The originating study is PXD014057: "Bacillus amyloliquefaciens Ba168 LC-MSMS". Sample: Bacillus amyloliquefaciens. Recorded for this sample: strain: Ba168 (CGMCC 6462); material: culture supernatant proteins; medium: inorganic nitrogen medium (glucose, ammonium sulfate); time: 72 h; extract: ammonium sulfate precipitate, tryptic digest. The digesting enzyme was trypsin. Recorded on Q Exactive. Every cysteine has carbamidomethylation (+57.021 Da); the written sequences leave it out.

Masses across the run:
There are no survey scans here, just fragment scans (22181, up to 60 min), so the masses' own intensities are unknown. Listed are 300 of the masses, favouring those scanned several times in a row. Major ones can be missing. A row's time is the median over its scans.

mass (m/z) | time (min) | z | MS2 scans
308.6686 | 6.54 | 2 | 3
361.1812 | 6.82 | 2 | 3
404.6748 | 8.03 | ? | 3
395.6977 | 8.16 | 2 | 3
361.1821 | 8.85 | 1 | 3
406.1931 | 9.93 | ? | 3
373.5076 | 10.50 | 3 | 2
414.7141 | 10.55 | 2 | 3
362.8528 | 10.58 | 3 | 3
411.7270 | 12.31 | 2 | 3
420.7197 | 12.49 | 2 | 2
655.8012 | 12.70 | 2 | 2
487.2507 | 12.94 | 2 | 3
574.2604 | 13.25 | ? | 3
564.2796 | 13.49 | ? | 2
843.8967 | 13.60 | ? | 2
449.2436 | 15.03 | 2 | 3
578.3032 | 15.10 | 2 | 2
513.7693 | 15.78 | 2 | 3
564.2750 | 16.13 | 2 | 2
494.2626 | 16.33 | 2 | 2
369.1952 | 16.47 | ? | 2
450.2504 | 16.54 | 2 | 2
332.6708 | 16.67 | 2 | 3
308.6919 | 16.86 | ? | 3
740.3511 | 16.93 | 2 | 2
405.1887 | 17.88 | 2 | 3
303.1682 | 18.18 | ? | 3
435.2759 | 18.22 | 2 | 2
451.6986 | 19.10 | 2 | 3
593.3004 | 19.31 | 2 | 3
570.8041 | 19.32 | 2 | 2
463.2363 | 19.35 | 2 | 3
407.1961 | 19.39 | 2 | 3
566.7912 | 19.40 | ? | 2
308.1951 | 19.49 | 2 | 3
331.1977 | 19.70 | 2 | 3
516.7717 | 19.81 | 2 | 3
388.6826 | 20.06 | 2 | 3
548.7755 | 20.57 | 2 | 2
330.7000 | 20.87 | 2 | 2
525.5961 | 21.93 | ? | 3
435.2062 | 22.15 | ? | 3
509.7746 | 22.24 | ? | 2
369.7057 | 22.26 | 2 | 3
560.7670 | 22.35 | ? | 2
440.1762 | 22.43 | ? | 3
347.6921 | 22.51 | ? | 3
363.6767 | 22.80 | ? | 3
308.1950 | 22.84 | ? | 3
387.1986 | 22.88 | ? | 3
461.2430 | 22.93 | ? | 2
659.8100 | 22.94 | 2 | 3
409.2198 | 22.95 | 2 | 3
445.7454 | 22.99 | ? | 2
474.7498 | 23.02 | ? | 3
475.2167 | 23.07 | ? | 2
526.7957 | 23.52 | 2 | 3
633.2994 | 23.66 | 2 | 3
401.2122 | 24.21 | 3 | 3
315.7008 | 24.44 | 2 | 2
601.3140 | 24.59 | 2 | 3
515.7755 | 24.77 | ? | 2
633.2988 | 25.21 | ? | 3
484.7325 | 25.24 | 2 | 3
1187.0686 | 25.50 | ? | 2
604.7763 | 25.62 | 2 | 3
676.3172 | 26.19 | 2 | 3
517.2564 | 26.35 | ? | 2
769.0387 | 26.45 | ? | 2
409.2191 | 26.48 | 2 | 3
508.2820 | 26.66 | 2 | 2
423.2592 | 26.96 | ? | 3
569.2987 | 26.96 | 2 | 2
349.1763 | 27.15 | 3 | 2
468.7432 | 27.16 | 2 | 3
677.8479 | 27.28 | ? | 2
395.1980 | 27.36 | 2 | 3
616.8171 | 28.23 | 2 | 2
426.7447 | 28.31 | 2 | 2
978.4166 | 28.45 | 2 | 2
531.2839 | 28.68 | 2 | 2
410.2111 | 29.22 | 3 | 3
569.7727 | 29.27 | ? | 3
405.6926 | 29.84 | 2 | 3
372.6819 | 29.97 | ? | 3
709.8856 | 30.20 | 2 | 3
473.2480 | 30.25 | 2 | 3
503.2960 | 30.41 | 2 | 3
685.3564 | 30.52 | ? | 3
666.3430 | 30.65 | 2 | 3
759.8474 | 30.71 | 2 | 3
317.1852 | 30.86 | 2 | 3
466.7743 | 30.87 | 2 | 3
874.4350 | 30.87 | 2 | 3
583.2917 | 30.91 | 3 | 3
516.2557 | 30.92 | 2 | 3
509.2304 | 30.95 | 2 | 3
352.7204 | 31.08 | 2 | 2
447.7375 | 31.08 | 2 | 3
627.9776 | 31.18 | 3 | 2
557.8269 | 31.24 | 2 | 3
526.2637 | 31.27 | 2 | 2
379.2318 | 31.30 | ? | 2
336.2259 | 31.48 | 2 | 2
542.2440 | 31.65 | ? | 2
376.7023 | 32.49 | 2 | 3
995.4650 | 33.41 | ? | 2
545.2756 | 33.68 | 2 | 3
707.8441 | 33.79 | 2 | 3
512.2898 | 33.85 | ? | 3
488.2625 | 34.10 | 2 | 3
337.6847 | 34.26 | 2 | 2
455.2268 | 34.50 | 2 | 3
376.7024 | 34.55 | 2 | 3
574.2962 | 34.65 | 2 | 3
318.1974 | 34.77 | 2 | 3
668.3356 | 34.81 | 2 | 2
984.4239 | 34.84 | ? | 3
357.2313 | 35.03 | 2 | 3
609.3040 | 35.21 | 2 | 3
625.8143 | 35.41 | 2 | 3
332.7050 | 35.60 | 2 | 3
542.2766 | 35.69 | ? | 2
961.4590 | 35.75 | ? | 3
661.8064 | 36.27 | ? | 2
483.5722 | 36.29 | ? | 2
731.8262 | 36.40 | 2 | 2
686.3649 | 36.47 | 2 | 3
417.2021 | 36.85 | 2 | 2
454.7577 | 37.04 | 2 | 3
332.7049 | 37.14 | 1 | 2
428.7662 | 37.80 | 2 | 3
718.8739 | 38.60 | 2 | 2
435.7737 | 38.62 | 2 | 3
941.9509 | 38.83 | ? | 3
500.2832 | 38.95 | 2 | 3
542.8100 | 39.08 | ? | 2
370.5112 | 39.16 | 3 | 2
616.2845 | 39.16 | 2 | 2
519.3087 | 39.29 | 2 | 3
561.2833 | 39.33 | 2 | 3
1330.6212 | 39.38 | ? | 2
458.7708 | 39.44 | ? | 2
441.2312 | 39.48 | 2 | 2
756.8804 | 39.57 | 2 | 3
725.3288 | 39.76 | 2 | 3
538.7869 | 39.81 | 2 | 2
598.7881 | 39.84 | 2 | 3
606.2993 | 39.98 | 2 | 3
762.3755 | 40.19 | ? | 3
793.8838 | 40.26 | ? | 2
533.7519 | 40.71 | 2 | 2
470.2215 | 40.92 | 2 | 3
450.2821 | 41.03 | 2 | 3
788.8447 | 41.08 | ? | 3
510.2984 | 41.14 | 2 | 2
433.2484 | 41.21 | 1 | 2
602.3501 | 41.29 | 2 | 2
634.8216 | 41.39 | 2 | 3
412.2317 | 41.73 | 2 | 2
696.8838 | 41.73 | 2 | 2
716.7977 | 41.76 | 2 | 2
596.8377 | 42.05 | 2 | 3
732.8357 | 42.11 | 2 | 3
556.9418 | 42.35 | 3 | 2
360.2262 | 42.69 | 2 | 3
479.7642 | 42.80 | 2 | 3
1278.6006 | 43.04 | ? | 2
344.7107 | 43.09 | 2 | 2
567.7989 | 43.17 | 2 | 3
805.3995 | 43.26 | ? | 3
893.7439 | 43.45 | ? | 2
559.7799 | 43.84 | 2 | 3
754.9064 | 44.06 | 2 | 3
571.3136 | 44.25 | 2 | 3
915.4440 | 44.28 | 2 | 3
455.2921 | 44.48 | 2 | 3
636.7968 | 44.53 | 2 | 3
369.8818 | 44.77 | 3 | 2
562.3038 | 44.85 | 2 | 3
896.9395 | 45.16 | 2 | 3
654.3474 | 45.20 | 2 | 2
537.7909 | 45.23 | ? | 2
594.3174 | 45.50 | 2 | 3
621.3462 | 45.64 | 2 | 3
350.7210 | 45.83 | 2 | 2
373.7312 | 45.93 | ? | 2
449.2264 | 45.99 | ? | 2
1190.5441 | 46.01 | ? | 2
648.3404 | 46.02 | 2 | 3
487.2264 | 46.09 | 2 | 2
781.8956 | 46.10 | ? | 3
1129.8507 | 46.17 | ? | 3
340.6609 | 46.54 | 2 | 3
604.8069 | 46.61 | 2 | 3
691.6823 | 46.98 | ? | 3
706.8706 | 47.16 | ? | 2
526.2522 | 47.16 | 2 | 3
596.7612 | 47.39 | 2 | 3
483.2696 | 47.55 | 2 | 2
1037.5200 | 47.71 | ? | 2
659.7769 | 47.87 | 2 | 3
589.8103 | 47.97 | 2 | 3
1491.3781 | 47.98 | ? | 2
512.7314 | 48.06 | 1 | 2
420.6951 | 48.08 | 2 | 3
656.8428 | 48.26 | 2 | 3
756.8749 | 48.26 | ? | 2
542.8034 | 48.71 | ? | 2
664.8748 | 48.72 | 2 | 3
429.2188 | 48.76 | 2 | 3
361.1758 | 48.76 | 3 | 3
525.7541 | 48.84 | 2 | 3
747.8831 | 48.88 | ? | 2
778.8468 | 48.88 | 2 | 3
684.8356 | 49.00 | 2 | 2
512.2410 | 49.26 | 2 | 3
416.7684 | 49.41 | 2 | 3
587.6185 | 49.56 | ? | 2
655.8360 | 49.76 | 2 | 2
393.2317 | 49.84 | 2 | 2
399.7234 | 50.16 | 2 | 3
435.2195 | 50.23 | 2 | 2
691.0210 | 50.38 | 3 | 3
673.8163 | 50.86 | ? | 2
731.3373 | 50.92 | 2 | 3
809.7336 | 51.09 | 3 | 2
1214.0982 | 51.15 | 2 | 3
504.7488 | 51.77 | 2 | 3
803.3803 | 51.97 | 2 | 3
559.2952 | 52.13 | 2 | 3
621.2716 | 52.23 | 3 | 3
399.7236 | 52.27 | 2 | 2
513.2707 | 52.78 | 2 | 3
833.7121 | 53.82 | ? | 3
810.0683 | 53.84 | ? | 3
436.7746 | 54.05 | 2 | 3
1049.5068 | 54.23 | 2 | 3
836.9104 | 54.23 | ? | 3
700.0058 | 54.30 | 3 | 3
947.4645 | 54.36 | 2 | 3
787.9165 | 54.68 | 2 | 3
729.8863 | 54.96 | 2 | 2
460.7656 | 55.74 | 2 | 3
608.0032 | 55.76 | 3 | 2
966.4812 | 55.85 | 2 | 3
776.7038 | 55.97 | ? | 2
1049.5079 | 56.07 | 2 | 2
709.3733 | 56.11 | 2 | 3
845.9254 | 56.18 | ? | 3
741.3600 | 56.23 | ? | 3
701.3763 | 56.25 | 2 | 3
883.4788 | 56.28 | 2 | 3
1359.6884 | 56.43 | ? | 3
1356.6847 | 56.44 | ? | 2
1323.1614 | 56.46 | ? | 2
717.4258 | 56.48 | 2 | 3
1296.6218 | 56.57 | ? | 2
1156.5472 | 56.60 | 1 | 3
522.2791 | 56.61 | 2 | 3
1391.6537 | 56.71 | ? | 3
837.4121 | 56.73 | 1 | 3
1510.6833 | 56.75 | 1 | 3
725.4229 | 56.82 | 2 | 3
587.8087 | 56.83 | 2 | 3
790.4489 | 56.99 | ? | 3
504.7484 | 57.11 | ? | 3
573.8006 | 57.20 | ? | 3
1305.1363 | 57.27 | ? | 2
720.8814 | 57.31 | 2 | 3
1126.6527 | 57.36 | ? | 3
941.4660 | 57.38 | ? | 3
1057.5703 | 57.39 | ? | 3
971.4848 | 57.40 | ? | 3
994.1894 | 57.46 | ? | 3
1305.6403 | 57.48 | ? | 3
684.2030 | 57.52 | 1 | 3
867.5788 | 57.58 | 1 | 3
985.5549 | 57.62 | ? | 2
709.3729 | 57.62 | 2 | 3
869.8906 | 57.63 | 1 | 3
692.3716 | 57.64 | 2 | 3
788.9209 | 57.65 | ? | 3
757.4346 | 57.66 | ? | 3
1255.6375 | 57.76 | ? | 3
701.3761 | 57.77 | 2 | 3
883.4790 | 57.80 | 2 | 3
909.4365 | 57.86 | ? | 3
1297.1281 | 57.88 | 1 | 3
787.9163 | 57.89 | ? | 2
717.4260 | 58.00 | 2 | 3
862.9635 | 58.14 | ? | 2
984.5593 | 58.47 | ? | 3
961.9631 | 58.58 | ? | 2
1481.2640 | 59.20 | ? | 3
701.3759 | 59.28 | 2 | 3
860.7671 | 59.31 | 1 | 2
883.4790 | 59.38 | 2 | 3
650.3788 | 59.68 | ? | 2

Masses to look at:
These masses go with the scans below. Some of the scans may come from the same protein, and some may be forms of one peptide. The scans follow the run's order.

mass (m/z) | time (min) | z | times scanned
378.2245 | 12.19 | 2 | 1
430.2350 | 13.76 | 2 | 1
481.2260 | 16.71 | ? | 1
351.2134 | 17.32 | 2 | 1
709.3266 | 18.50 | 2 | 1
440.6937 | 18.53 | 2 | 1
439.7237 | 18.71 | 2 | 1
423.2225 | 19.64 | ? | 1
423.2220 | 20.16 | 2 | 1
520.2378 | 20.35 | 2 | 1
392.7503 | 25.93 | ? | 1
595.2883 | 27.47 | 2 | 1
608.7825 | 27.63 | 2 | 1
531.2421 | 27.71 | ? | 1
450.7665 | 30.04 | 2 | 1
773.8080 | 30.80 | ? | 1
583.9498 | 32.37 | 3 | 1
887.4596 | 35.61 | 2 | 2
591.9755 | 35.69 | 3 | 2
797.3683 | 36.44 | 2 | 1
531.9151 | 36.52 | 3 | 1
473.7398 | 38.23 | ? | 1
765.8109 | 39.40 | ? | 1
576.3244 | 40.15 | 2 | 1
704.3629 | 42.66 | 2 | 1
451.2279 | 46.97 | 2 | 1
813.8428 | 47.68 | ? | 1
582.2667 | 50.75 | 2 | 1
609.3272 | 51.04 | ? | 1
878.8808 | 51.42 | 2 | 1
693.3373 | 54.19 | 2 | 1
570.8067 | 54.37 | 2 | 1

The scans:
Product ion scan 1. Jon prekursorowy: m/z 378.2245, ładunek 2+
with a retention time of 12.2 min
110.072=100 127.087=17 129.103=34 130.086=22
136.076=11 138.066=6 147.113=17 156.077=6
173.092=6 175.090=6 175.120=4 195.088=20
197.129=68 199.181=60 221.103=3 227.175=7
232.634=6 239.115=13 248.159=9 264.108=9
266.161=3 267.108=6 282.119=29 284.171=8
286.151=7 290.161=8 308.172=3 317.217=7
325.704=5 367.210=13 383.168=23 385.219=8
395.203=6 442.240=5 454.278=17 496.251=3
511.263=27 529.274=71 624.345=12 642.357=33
What it could be:
1. IISGHTK - 98%
Source protein: Extracellular ribonuclease (bsn, Q03091)
Matched peaks: immonium H at 110.072; y5+ at 529.274; a2+ at 199.181; y1-H2O+ at 129.103; y6+ at 642.357; int. SGH at 282.119; y5-H2O+ at 511.263; int. SGHT at 383.168; y1-NH3+ at 130.086; int. GH at 195.088; y1+ at 147.113; int. HT at 239.115; y3-H2O+ at 367.210; y6-H2O+ at 624.345; y2+ at 248.159; int. SGH-H2O at 264.108; y3+ at 385.219; b2+ at 227.175; int. ISGH at 395.203; y4+ at 442.240; int. HT-H2O at 221.103

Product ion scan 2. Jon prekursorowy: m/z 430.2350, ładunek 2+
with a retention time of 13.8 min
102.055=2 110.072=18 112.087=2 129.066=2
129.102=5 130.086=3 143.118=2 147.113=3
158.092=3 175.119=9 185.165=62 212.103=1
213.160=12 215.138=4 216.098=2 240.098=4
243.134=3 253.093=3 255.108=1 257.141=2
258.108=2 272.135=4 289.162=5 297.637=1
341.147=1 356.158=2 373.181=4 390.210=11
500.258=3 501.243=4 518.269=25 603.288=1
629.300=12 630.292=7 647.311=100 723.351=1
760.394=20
What it could be:
1. VIEQTNR - 99%
Source protein: ATP-dependent Clp protease proteolytic subunit (clpP, A0A0D7XUD1)
Matched peaks: y5+ at 647.311; a2+ at 185.165; y4+ at 518.269; y6+ at 760.394; b2+ at 213.160; y5-H2O+ at 629.300; y3+ at 390.210; y1+ at 175.119; y2+ at 289.162; int. EQ-H2O at 240.098; y4-NH3+ at 501.243; int. IE-CO at 215.138; y3-NH3+ at 373.181; y2-NH3+ at 272.135; int. IE at 243.134; y4-H2O+ at 500.258; y1-NH3+ at 158.092; immonium R-NH3 at 112.087; int. TN at 216.098; immonium E at 102.055; int. EQ at 258.108

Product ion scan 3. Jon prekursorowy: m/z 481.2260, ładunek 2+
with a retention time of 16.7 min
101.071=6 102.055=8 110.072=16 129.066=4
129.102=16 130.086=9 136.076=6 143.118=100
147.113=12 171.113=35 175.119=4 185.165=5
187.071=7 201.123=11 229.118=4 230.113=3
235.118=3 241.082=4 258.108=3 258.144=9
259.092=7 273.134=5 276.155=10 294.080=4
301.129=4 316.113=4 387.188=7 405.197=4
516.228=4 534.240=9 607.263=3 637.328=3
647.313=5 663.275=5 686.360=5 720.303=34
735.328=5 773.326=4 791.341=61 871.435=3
What it could be:
1. GLAGEEEEK - 99%
Source protein: Sec-independent protein translocase protein TatA (tatA, A0A0D7XMC7)
Matched peaks: a2+ at 143.118; y7+ at 791.341; b2+ at 171.113; y6+ at 720.303; y1-H2O+ at 129.102; y1+ at 147.113; y2+ at 276.155; y2-H2O+ at 258.144; y1-NH3+ at 130.086; y4+ at 534.240; immonium E at 102.055; int. EE at 259.092; int. GE at 187.071; y3-H2O+ at 387.188; int. AG-CO at 101.071; int. AG at 129.066; int. GEE at 316.113; int. EE-H2O at 241.082; y4-H2O+ at 516.228; y3+ at 405.197; y7-H2O+ at 773.326; int. AGE at 258.108

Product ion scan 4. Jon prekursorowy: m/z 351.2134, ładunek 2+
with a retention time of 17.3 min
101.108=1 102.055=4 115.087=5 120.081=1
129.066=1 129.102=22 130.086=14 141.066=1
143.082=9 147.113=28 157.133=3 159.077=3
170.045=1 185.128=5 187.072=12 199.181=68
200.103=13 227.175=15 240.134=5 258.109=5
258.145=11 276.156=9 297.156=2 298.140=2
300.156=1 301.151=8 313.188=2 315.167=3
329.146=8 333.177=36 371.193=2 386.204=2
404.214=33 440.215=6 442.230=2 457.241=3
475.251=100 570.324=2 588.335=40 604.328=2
What it could be:
1. LLAAGEK - 99%
Source protein: ATP-dependent Clp protease proteolytic subunit (clpP, A0A0D7XUD1)
Matched peaks: y5+ at 475.251; a2+ at 199.181; y6+ at 588.335; y3+ at 333.177; y4+ at 404.214; y1+ at 147.113; y1-H2O+ at 129.102; b2+ at 227.175; y1-NH3+ at 130.086; int. AAG at 200.103; int. GE at 187.072; y2-H2O+ at 258.145; int. AA at 143.082; y2+ at 276.156; int. AAGE at 329.146; int. AA-CO at 115.087; int. LA at 185.128; int. AGE at 258.109; immonium E at 102.055; y3-H2O+ at 315.167; y5-H2O+ at 457.241; int. GE-CO at 159.077; int. LA-CO at 157.133; y4-H2O+ at 386.204; int. LAAG at 313.188; y6-H2O+ at 570.324; immonium K at 101.108; int. AG at 129.066

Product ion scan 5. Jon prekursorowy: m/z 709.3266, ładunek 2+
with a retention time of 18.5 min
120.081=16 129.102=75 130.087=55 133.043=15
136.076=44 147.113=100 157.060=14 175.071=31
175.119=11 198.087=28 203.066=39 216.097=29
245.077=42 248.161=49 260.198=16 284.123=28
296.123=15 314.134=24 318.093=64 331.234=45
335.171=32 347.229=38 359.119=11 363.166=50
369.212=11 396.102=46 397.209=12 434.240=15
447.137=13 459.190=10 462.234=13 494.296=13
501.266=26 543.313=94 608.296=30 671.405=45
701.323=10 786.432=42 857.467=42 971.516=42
What it could be:
1. SDDENADKPDALK - 99%
Source protein: ABC transporter substrate-binding protein (PV946_17075, A0AAP4DJF7)
Matched peaks: y1+ at 147.113; y5+ at 543.313; y1-H2O+ at 129.102; b3+ at 318.093; y1-NH3+ at 130.087; y3+ at 331.234; y6+ at 671.405; y8+ at 857.467; y7+ at 786.432; int. DE at 245.077; y9+ at 971.516; b2+ at 203.066; a2+ at 175.071; y11++ at 608.296; int. PDA at 284.123; y2+ at 260.198; b4+ at 447.137; int. PDAL at 397.209; int. DEN at 359.119

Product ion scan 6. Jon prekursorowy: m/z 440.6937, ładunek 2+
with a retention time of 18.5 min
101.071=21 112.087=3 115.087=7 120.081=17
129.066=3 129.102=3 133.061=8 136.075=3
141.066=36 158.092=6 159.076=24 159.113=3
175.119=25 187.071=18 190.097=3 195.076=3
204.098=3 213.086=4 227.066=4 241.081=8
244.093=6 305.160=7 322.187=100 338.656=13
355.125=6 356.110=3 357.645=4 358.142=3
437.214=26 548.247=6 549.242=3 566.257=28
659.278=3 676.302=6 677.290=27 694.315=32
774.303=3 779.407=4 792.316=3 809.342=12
What it could be:
1. ADQEDFR - 99%
Source protein: Small ribosomal subunit protein bS1 homolog (rpsA, A0A9Q3QHT5)
Matched peaks: y2+ at 322.187; y5+ at 694.315; y4+ at 566.257; y5-NH3+ at 677.290; y3+ at 437.214; y1+ at 175.119; a2+ at 159.076; immonium Q at 101.071; b2+ at 187.071; immonium F at 120.081; y5-H2O++ at 338.656; y6+ at 809.342; y2-NH3+ at 305.160; y4-H2O+ at 548.247; int. DQ at 244.093; y5-H2O+ at 676.302; y1-NH3+ at 158.092; y6-NH3+ at 792.316; immonium R-NH3 at 112.087

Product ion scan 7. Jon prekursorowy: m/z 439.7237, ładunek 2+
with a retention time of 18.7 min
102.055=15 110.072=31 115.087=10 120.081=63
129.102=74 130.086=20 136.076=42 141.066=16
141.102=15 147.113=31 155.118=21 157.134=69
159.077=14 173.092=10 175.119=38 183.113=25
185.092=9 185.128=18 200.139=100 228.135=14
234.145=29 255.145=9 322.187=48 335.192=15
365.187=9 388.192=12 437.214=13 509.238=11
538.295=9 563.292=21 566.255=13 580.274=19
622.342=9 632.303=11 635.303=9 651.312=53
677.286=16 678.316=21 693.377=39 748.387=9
What it could be:
1. NIAAGSMSK - 99%
Source protein: Phosphoribosylaminoimidazole-succinocarboxamide synthase (purC, A0AAP7N5Q5)
Matched peaks: a2+ at 200.139; y1-H2O+ at 129.102; y7+ at 651.312; y1+ at 147.113; y2+ at 234.145; y1-NH3+ at 130.086; y6+ at 580.274; b2+ at 228.135; y5+ at 509.238; y3+ at 365.187

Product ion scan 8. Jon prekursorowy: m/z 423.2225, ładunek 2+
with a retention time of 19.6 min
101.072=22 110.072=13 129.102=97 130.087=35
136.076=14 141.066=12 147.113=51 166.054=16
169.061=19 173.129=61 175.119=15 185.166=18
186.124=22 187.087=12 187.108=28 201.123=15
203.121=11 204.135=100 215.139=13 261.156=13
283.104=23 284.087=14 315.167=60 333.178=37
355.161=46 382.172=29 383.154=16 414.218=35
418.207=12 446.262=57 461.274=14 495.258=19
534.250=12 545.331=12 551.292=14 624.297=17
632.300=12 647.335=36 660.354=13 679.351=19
What it could be:
1. QGDVLEGK - 99%
Source protein: Small ribosomal subunit protein bS1 homolog (rpsA, A0A9Q3QHT5)
Matched peaks: y2+ at 204.135; y1-H2O+ at 129.102; y3-H2O+ at 315.167; y4+ at 446.262; y1+ at 147.113; y3+ at 333.178; prec-H2O++ at 414.218; y1-NH3+ at 130.087; b4-H2O+ at 382.172; y2-NH3+ at 187.108; b3-H2O+ at 283.104; y2-H2O+ at 186.124; a1+ at 101.072; b2-NH3+ at 169.061; b5-H2O+ at 495.258; b6-H2O+ at 624.297; b4-NH3+ at 383.154; b3-NH3+ at 284.087; y6+ at 660.354; y5+ at 545.331

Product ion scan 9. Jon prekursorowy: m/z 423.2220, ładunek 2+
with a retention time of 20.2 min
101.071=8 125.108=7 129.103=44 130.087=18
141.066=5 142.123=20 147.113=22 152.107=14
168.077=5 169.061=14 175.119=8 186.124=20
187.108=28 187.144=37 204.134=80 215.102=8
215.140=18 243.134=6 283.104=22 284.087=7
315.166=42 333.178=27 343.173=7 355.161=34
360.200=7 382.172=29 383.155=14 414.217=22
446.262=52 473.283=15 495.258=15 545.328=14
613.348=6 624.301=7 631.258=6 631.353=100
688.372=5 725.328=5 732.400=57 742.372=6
The same precursor as scan 8. The peaks in common include that scan's y1+, y2+, y3+, y4+ and y5+.
What it could be:
1. QGDVLEGK - 99%
Source protein: Small ribosomal subunit protein bS1 homolog (rpsA, A0A9Q3QHT5)
Matched peaks: y2+ at 204.134; y4+ at 446.262; y1-H2O+ at 129.103; y3-H2O+ at 315.166; b4-H2O+ at 382.172; y2-NH3+ at 187.108; y3+ at 333.178; b3-H2O+ at 283.104; y1+ at 147.113; prec-H2O++ at 414.217; y2-H2O+ at 186.124; y1-NH3+ at 130.087; b5-H2O+ at 495.258; b4-NH3+ at 383.155; b2-NH3+ at 169.061; y5+ at 545.328; int. DV at 215.102; a1+ at 101.071; b3-NH3+ at 284.087; b6-H2O+ at 624.301; int. LE at 243.134; b2-H2O+ at 168.077
Another precursor seems to contribute: LTGTINAR (2+, m/z 423.25): y1+ at 175.119; b2+ at 215.140; y3+ at 360.200; y4+ at 473.283; y6+ at 631.353; y7+ at 732.400

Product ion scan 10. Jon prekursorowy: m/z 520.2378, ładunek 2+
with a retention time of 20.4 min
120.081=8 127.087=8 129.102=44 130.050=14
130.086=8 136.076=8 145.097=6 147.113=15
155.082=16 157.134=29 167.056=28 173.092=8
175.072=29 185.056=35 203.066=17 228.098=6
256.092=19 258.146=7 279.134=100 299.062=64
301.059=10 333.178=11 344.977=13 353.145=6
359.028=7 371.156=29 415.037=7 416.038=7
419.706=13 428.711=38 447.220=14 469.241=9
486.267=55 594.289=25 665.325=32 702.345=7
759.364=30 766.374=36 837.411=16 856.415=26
What it could be:
1. DSATAFNGEK - 99%
Source protein: Phosphoribosylaminoimidazole-succinocarboxamide synthase (purC, A0AAP7N5Q5)
Matched peaks: y1-H2O+ at 129.102; y7+ at 766.374; b2-H2O+ at 185.056; y6+ at 665.325; a2+ at 175.072; y5+ at 594.289; b3-H2O+ at 256.092; b2+ at 203.066; y8+ at 837.411; y1+ at 147.113; y4+ at 447.220; y3+ at 333.178; y1-NH3+ at 130.086; immonium F at 120.081; y2-H2O+ at 258.146
Another precursor seems to contribute: ALPGTDPNQK (2+, m/z 520.77): y4+ at 486.267; y6+ at 702.345; y7+ at 759.364; y8+ at 856.415

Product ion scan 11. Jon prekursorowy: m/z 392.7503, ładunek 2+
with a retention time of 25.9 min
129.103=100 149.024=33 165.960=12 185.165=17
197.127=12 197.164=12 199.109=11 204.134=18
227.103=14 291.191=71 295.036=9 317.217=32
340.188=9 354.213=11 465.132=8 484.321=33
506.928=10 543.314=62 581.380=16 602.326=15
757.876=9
What it could be:
1. KLPELGK - 85%
2. something else - 15%
Source protein: Sec-independent protein translocase protein TatA (tatA, A0A0D7XMC7)
Matched peaks: y1-H2O+ at 129.103; b5++ at 291.191; y5+ at 543.314; y3+ at 317.217; y2+ at 204.134; int. LPE at 340.188

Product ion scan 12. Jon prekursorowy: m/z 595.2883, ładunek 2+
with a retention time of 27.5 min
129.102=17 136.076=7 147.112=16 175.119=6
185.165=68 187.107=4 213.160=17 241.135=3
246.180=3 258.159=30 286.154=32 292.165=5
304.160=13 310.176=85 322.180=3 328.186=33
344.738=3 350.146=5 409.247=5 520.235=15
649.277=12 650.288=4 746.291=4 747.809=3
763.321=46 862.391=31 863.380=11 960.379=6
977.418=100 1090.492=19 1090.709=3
What it could be:
1. VLDVNESEER - 99%
Source protein: Small ribosomal subunit protein bS1 homolog (rpsA, A0A9Q3QHT5)
Matched peaks: y8+ at 977.418; b3-H2O+ at 310.176; a2+ at 185.165; y6+ at 763.321; b3+ at 328.186; y2-H2O+ at 286.154; y7+ at 862.391; y9+ at 1090.492; b2+ at 213.160; y4+ at 520.235; y2+ at 304.160; y5+ at 649.277; y8-NH3+ at 960.379; y1+ at 175.119; b4-H2O+ at 409.247; y6-NH3+ at 746.291

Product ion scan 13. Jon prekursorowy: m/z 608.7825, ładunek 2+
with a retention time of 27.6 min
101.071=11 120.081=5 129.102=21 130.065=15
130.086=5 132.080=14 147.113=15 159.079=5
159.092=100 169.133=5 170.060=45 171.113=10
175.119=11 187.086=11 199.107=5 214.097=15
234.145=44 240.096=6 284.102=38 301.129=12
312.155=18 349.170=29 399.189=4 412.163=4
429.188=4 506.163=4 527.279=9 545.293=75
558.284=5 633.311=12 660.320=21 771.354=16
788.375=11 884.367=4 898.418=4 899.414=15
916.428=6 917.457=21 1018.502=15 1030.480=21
What it could be:
1. WNQQDPVDSK - 99%
Source protein: a variant or close relative of Extracellular ribonuclease (bsn, Q03091)
Matched peaks: immonium W at 159.092; y5+ at 545.293; y2+ at 234.145; b2-NH3+ at 284.102; y3+ at 349.170; y6+ at 660.320; y9+ at 1030.480; y1-H2O+ at 129.102; int. DPV at 312.155; y7-NH3+ at 771.354; y8-NH3+ at 899.414; y1+ at 147.113; b2+ at 301.129; immonium Q at 101.071; y7+ at 788.375; y5-H2O+ at 527.279; y8+ at 916.428; y1-NH3+ at 130.086; b3+ at 429.188; y8-H2O+ at 898.418; b3-NH3+ at 412.163; int. PVDS at 399.189

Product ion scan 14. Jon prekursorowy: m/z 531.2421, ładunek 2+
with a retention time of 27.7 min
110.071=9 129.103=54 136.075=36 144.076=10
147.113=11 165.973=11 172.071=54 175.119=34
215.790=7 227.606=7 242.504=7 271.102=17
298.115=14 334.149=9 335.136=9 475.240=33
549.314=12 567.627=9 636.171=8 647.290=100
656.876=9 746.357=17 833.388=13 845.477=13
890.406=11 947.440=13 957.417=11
What it could be:
1. NGGSVGDWNR - 99%
Source protein: Extracellular ribonuclease (bsn, Q03091)
Matched peaks: y5+ at 647.290; b2+ at 172.071; y1+ at 175.119; y3+ at 475.240; y6+ at 746.357; b4-H2O+ at 298.115; y7+ at 833.388; y9+ at 947.440; y8+ at 890.406; a2+ at 144.076

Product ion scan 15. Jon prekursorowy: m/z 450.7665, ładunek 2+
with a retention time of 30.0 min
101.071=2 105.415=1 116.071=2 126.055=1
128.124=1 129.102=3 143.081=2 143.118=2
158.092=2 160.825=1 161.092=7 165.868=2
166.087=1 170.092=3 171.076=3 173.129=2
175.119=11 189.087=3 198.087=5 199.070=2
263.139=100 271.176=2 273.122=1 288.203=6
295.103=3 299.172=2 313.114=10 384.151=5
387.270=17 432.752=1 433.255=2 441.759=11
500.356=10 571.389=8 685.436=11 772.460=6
What it could be:
1. QSNALVIR - 99%
Source protein: ABC transporter substrate-binding protein (PV946_17075, A0AAP4DJF7)
Matched peaks: y3+ at 387.270; prec-H2O++ at 441.759; y1+ at 175.119; y6+ at 685.436; b3-NH3+ at 313.114; y4+ at 500.356; y5+ at 571.389; y7+ at 772.460; y2+ at 288.203; b2-H2O+ at 198.087; b4-NH3+ at 384.151; y2-NH3+ at 271.176; y1-NH3+ at 158.092; b2-NH3+ at 199.070; int. NAL at 299.172; a1+ at 101.071

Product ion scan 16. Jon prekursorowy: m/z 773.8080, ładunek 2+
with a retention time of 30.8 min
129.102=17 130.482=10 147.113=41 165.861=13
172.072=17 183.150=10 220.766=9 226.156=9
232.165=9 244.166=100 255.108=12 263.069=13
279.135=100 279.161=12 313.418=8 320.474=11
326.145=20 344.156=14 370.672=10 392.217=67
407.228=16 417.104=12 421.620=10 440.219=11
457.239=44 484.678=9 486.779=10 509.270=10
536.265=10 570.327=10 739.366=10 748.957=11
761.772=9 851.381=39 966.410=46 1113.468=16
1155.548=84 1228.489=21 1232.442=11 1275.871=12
What it could be:
1. GNM[Oxidation]DFDNGGSEYPK - 99%
Source protein: Extracellular ribonuclease (bsn, Q03091)
Matched peaks: y2+ at 244.166; y9+ at 966.410; y1+ at 147.113; y8+ at 851.381; y11+ at 1228.489; y1-H2O+ at 129.102; b2+ at 172.072; y3+ at 407.228; y10+ at 1113.468; b3-CH4SO+ at 255.108; b4-NH3+ at 417.104; y4+ at 536.265; y2-H2O+ at 226.156

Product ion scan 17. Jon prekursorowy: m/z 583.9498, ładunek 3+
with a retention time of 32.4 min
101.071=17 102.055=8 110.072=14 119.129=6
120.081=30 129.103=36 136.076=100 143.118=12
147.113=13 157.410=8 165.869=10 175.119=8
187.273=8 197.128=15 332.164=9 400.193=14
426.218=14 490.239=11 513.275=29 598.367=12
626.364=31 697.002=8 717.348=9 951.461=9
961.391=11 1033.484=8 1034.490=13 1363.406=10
What it could be:
1. RNEIIYEDYQHNR - 45%
2. RNELIYEDYQHNR - 45%
3. something else - 10%
The sequence fits with Ile and with Leu.
Source protein: Extracellular ribonuclease (bsn, Q03091)
Matched peaks (first sequence): immonium Y at 136.076; b5+ at 626.364; b4+ at 513.275; immonium Q at 101.071; immonium H at 110.072; b3+ at 400.193; y3+ at 426.218; a5+ at 598.367; y5+ at 717.348; b8+ at 1033.484; y1+ at 175.119; immonium E at 102.055

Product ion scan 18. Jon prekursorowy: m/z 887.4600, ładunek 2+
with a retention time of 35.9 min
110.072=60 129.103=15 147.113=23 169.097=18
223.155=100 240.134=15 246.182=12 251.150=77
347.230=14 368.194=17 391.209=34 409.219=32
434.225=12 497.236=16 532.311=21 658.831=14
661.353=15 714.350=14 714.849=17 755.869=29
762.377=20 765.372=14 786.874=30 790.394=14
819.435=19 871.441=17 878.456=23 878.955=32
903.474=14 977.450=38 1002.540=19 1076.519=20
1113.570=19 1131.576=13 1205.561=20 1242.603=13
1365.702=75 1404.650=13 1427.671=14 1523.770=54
What it could be:
1. HIGTPHEVLEEGQTVK - 99%
Source protein: Small ribosomal subunit protein bS1 homolog (rpsA, A0A9Q3QHT5)
Matched peaks: a2+ at 223.155; b2+ at 251.150; y12+ at 1365.702; immonium H at 110.072; y14+ at 1523.770; b4-H2O+ at 391.209; prec-NH3++ at 878.955; b4+ at 409.219; b14-H2O++ at 755.869; prec-H2O++ at 878.456; y1+ at 147.113; y5+ at 532.311; y14++ at 762.377; b10+ at 1113.570; y9+ at 1002.540; b8+ at 871.441; b13++ isotope at 714.849; y6+ at 661.353; y1-H2O+ at 129.103; y8+ at 903.474; b13++ at 714.350; y7+ at 790.394; y3+ at 347.230; b13+ at 1427.671; b11+ at 1242.603; y10+ at 1131.576; y2+ at 246.182
Another precursor seems to contribute: AEPAAQEVSQEAQSEAK (2+, m/z 886.92): y4+ at 434.225; y9+ at 977.450; y10+ at 1076.519; y11+ at 1205.561

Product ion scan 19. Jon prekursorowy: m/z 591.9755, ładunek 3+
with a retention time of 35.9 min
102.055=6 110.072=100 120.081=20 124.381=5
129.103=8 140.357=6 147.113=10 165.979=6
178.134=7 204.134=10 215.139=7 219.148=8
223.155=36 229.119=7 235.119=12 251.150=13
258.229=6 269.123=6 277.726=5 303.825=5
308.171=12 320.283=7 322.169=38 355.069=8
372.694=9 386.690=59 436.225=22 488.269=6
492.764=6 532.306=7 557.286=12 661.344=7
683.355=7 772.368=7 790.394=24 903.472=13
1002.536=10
The same neutral mass as scan 18, at another charge and at about the same time. Shared peaks include that scan's b2+, y1+, y5+, y6+, y7+, y8+ and y9+.
What it could be:
1. HIGTPHEVLEEGQTVK - 99%
Source protein: Small ribosomal subunit protein bS1 homolog (rpsA, A0A9Q3QHT5)
Matched peaks: immonium H at 110.072; b7++ at 386.690; b6++ at 322.169; a2+ at 223.155; y7+ at 790.394; b8++ at 436.225; y8+ at 903.472; b2+ at 251.150; b3+ at 308.171; b10++ at 557.286; int. PH at 235.119; y1+ at 147.113; y9+ at 1002.536; y1-H2O+ at 129.103; y5+ at 532.306; y12++ at 683.355; b7+ at 772.368; y6+ at 661.344; int. EV at 229.119; b9++ at 492.764; immonium E at 102.055; b5-H2O+ at 488.269

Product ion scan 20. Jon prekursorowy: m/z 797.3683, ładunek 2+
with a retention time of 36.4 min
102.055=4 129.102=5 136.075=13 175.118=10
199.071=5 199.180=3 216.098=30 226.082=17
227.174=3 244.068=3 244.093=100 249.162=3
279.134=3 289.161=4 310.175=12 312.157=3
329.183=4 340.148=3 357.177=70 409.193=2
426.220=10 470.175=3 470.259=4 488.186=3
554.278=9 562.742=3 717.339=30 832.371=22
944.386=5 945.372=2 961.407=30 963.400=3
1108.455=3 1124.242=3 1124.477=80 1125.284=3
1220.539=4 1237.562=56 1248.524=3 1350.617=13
What it could be:
1. NEIIYEDYQHNR - 60%
2. NELIYEDYQHNR - 40%
The sequence fits with Ile and with Leu.
Source protein: Extracellular ribonuclease (bsn, Q03091)
Matched peaks (first sequence): b2+ at 244.093; y8+ at 1124.477; b3+ at 357.177; y9+ at 1237.562; a2+ at 216.098; y7+ at 961.407; y5+ at 717.339; y6+ at 832.371; b2-H2O+ at 226.082; immonium Y at 136.075; y1+ at 175.118; y3+ at 426.220; y4+ at 554.278; y7-NH3+ at 944.386; y2+ at 289.161; a3+ at 329.183; y9-NH3+ at 1220.539; b4+ at 470.259; immonium E at 102.055; int. II-CO at 199.180; y8++ at 562.742; int. II at 227.174; b3-NH3+ at 340.148; y3-NH3+ at 409.193

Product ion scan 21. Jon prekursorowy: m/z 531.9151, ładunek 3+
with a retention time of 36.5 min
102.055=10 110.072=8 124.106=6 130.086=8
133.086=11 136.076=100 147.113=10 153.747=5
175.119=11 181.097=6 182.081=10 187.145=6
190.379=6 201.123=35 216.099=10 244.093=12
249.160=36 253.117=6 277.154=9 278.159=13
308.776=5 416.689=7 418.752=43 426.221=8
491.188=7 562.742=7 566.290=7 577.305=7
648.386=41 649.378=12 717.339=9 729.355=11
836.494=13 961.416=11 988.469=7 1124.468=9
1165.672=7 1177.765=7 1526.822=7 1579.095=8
What it could be:
1. NEIIYEDYQHNR - 60%
2. NELIYEDYQHNR - 40%
The sequence fits with Ile and with Leu.
Source protein: Extracellular ribonuclease (bsn, Q03091)
Matched peaks (first sequence): immonium Y at 136.076; b2+ at 244.093; y7+ at 961.416; y1+ at 175.119; immonium E at 102.055; a2+ at 216.099; y8+ at 1124.468; y5+ at 717.339; y3+ at 426.221; immonium H at 110.072; y8++ at 562.742; y6++ at 416.689

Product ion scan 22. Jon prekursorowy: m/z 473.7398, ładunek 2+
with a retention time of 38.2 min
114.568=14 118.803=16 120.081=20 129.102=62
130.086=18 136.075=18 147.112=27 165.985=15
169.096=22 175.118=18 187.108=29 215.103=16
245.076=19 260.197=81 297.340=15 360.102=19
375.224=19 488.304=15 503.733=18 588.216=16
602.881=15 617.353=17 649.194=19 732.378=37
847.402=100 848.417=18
What it could be:
1. VDDELDLK - 99%
Source protein: Small ribosomal subunit protein bS1 homolog (rpsA, A0A9Q3QHT5)
Matched peaks: y7+ at 847.402; y2+ at 260.197; y1-H2O+ at 129.102; y6+ at 732.378; a2+ at 187.108; y1+ at 147.112; int. DDE at 360.102; int. DE at 245.076; y3+ at 375.224; y1-NH3+ at 130.086; y5+ at 617.353; b2+ at 215.103; y4+ at 488.304

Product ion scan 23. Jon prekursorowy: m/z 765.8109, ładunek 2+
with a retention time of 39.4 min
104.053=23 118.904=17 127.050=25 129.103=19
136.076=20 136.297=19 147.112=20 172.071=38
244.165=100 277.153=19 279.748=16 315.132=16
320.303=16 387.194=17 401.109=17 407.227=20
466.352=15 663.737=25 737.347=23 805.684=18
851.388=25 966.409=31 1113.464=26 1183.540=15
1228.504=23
Relative to scan 16, the neutral mass is about 15.99 Da lighter. Shared peaks include scan 16's b2+, y1+, y2+, y3+, y8+, y9+, y10+ and y11+.
What it could be:
1. GNMDFDNGGSEYPK - 99%
Source protein: Extracellular ribonuclease (bsn, Q03091)
Matched peaks: y2+ at 244.165; b2+ at 172.071; y9+ at 966.409; y10+ at 1113.464; y8+ at 851.388; y7+ at 737.347; immonium M at 104.053; y11+ at 1228.504; y1+ at 147.112; immonium Y at 136.076; y3+ at 407.227; y1-H2O+ at 129.103; b4-NH3+ at 401.109

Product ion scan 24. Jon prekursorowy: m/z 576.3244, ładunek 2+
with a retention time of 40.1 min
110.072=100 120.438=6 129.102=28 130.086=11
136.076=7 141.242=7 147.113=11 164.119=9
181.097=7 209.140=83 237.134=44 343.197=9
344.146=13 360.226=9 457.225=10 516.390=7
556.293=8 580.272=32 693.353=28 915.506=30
What it could be:
1. HVDVEIVNVK - 99%
Source protein: Small ribosomal subunit protein bS1 homolog (rpsA, A0A9Q3QHT5)
Matched peaks: immonium H at 110.072; a2+ at 209.140; b2+ at 237.134; b5+ at 580.272; y8+ at 915.506; b6+ at 693.353; y1-H2O+ at 129.102; int. DVE at 344.146; y1-NH3+ at 130.086; y1+ at 147.113; int. DVEI at 457.225; y3-NH3+ at 343.197; y3+ at 360.226

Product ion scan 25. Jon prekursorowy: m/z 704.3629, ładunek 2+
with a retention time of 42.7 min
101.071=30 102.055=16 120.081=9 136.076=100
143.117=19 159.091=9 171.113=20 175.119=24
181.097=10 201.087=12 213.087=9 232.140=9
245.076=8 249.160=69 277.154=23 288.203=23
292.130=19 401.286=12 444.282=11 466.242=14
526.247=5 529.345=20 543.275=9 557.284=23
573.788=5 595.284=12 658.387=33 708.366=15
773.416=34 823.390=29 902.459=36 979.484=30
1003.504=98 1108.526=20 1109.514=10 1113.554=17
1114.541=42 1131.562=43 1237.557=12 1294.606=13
What it could be:
1. IYQTEDEQILR - 90%
Source protein: Phosphoribosylaminoimidazole-succinocarboxamide synthase (purC, A0AAP7N5Q5)
Matched peaks: immonium Y at 136.076; y8+ at 1003.504; a2+ at 249.160; y9+ at 1131.562; y9-NH3+ at 1114.541; y7+ at 902.459; y6+ at 773.416; y5+ at 658.387; immonium Q at 101.071; y1+ at 175.119; y9-H2O++ at 557.284; b2+ at 277.154; y2+ at 288.203; y4+ at 529.345; int. YQ at 292.130; y9-H2O+ at 1113.554; immonium E at 102.055; y3+ at 401.286; int. ED at 245.076

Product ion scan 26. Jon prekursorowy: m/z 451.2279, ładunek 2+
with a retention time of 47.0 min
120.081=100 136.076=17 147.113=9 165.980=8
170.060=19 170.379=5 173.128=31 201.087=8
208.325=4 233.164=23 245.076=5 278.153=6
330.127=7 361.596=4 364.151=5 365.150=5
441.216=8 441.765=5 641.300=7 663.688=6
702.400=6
What it could be:
1. FLAEYMK - 95%
Source protein: UDP-N-acetylmuramate--L-alanine ligase (murC, A0AAP7N7D1)
Matched peaks: immonium F at 120.081; a2+ at 233.164; immonium Y at 136.076; y1+ at 147.113; y3+ at 441.216; int. AE at 201.087; y5+ at 641.300; y2+ at 278.153; int. AEY at 364.151

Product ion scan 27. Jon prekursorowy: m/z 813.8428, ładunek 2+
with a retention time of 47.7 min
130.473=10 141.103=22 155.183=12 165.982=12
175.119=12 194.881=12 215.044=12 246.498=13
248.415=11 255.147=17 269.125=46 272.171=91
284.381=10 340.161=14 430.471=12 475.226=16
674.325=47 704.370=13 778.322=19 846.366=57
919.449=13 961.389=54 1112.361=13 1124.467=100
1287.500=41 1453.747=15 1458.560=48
What it could be:
1. APGNYYDGDSWEPR - 99%
Source protein: Extracellular ribonuclease (bsn, Q03091)
Matched peaks: y9+ at 1124.467; y2+ at 272.171; y7+ at 846.366; y8+ at 961.389; y5+ at 674.325; int. PGN at 269.125; a2+ at 141.103; y13++ at 778.322; y2-NH3+ at 255.147; b4+ at 340.161; y1+ at 175.119

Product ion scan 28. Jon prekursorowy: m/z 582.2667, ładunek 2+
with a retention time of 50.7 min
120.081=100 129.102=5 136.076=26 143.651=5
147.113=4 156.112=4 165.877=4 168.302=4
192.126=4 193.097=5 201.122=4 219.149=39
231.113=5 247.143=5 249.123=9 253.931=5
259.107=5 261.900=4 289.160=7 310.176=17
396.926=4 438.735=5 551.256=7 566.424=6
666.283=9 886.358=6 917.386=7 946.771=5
What it could be:
1. FVEDFTDYK - 45%
2. something else - 55%
Source protein: Small ribosomal subunit protein bS1 homolog (rpsA, A0A9Q3QHT5), if the peptide is right
Matched peaks: immonium F at 120.081; a2+ at 219.149; immonium Y at 136.076; y2+ at 310.176; int. FT at 249.123; y7+ at 917.386; y1-H2O+ at 129.102; int. FT-H2O at 231.113; b2+ at 247.143; y1+ at 147.113

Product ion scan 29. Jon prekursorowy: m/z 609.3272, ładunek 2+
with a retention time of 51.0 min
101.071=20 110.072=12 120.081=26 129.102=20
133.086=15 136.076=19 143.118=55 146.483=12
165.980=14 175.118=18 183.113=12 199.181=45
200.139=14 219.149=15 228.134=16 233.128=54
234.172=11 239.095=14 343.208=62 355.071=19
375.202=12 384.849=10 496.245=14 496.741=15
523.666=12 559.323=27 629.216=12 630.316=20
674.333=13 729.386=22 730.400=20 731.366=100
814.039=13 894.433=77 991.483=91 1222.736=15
What it could be:
1. LIPYGDAEALR - 85%
2. something else - 15%
Source protein: Ornithine aminotransferase (rocD, A0AAP7N6X8)
Matched peaks: y7+ at 731.366; y9+ at 991.483; y8+ at 894.433; a2+ at 199.181; y5+ at 559.323; immonium Y at 136.076; y1+ at 175.118; y9++ at 496.245

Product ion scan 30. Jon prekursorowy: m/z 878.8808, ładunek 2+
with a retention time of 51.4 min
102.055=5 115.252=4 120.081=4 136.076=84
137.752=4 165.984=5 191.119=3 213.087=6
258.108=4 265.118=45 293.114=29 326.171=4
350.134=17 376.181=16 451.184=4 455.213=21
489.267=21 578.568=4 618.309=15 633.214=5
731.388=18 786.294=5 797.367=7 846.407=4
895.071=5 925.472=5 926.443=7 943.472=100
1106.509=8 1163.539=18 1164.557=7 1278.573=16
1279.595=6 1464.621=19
What it could be:
1. YEGEDGYPDLELNDK - 99%
Source protein: a variant or close relative of Extracellular ribonuclease (bsn, Q03091)
Matched peaks: y8+ at 943.472; immonium Y at 136.076; a2+ at 265.118; b2+ at 293.114; int. PDLE at 455.213; y4+ at 489.267; y13+ at 1464.621; y10+ at 1163.539; y6+ at 731.388; b3+ at 350.134; y11+ at 1278.573; y3+ at 376.181; y5+ at 618.309; y9+ at 1106.509; y8-NH3+ at 926.443; int. PD at 213.087; b6-H2O+ at 633.214; immonium E at 102.055; y8-H2O+ at 925.472; int. PDL at 326.171; y7+ at 846.407

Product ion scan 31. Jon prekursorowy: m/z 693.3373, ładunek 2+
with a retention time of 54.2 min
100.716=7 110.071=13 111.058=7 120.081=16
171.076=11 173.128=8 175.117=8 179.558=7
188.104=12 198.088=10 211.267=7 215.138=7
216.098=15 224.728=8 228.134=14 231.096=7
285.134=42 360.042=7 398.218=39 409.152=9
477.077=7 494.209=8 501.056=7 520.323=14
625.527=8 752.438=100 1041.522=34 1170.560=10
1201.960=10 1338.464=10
What it could be:
1. NTEGTTFDVFVR - 90%
Source protein: UDP-N-acetylmuramate--L-alanine ligase (murC, A0AAP7N7D1)
Matched peaks: y9+ at 1041.522; immonium F at 120.081; b2+ at 216.098; y4+ at 520.323; a2+ at 188.104; b2-H2O+ at 198.088; y10+ at 1170.560; y1+ at 175.117

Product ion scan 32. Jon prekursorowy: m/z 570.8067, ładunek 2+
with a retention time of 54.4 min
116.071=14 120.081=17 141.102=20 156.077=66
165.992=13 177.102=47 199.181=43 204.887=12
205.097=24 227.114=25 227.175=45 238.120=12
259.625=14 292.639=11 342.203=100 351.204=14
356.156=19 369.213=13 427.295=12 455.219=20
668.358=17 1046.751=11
What it could be:
1. GFIPASLVEAH - 99%
Source protein: Small ribosomal subunit protein bS1 homolog (rpsA, A0A9Q3QHT5)
Matched peaks: int. LVE at 342.203; y1+ at 156.077; a2+ at 177.102; y2+ at 227.114; b2+ at 205.097; y3+ at 356.156; immonium F at 120.081; int. IPAS at 369.213

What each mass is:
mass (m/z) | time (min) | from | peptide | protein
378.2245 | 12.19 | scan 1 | IISGHTK | bsn
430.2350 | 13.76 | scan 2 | VIEQTNR | clpP
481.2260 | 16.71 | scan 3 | GLAGEEEEK | tatA
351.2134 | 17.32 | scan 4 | LLAAGEK | clpP
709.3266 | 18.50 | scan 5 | SDDENADKPDALK | ABC transporter substrate-binding protein (A0AAP4DJF7)
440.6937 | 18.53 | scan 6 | ADQEDFR | rpsA
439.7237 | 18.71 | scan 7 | NIAAGSMSK | purC
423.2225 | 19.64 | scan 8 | QGDVLEGK | rpsA
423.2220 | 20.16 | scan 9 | QGDVLEGK | rpsA
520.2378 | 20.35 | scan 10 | DSATAFNGEK | purC
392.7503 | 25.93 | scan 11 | KLPELGK | tatA
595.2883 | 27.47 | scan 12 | VLDVNESEER | rpsA
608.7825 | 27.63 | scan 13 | WNQQDPVDSK | a variant or close relative of bsn
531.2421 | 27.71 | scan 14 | NGGSVGDWNR | bsn
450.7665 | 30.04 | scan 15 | QSNALVIR | ABC transporter substrate-binding protein (A0AAP4DJF7)
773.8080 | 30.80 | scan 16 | GNM[Oxidation]DFDNGGSEYPK | bsn
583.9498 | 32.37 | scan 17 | RNEIIYEDYQHNR (I or L uncertain) | bsn
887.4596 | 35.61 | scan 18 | HIGTPHEVLEEGQTVK | rpsA
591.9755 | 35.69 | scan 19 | HIGTPHEVLEEGQTVK | rpsA
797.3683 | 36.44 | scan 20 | NEIIYEDYQHNR (I or L uncertain) | bsn
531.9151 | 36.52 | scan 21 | NEIIYEDYQHNR (I or L uncertain) | bsn
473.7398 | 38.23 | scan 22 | VDDELDLK | rpsA
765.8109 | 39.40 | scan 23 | GNMDFDNGGSEYPK | bsn
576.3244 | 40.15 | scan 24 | HVDVEIVNVK | rpsA
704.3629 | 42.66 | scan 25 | IYQTEDEQILR | purC
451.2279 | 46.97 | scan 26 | FLAEYMK | murC
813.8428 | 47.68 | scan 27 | APGNYYDGDSWEPR | bsn
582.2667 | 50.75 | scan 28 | FVEDFTDYK (only a guess) | rpsA, if the peptide is right
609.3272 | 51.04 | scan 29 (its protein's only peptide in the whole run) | LIPYGDAEALR | rocD (rests on one peptide)
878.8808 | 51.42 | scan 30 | YEGEDGYPDLELNDK | a variant or close relative of bsn
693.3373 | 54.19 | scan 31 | NTEGTTFDVFVR | murC
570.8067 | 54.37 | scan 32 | GFIPASLVEAH | rpsA

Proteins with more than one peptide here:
- Scans 1, 13, 14, 16, 17, 20, 21, 23, 27 and 30: 8 peptides of Extracellular ribonuclease (bsn, Q03091) or of its close relatives.
- Scans 2 and 4: 2 peptides of ATP-dependent Clp protease proteolytic subunit (clpP, A0A0D7XUD1). These scans cover residues 7-13 and 103-109 of its 198 residues.
- Scans 3 and 11: 2 peptides of Sec-independent protein translocase protein TatA (tatA, A0A0D7XMC7). These scans cover residues 22-28 and 43-51 of its 56 residues.
- Scans 5 and 15: 2 peptides of ABC transporter substrate-binding protein (PV946_17075, A0AAP4DJF7). These scans cover residues 191-198 and 256-268 of its 318 residues.
- Scans 6, 8, 9, 12, 18, 19, 22, 24 and 32: 7 peptides of Small ribosomal subunit protein bS1 homolog (rpsA, A0A9Q3QHT5). These scans cover residues 30-39, 63-70, 125-135, 272-279, 309-324, 327-336 and 350-356 of its 382 residues. Scan 28 may belong here too.
- Scans 7, 10 and 25: 3 peptides of Phosphoribosylaminoimidazole-succinocarboxamide synthase (purC, A0AAP7N5Q5). These scans cover residues 17-27, 32-41 and 97-105 of its 239 residues.
- Scans 26 and 31: 2 peptides of UDP-N-acetylmuramate--L-alanine ligase (murC, A0AAP7N7D1). These scans cover residues 93-99 and 237-248 of its 432 residues.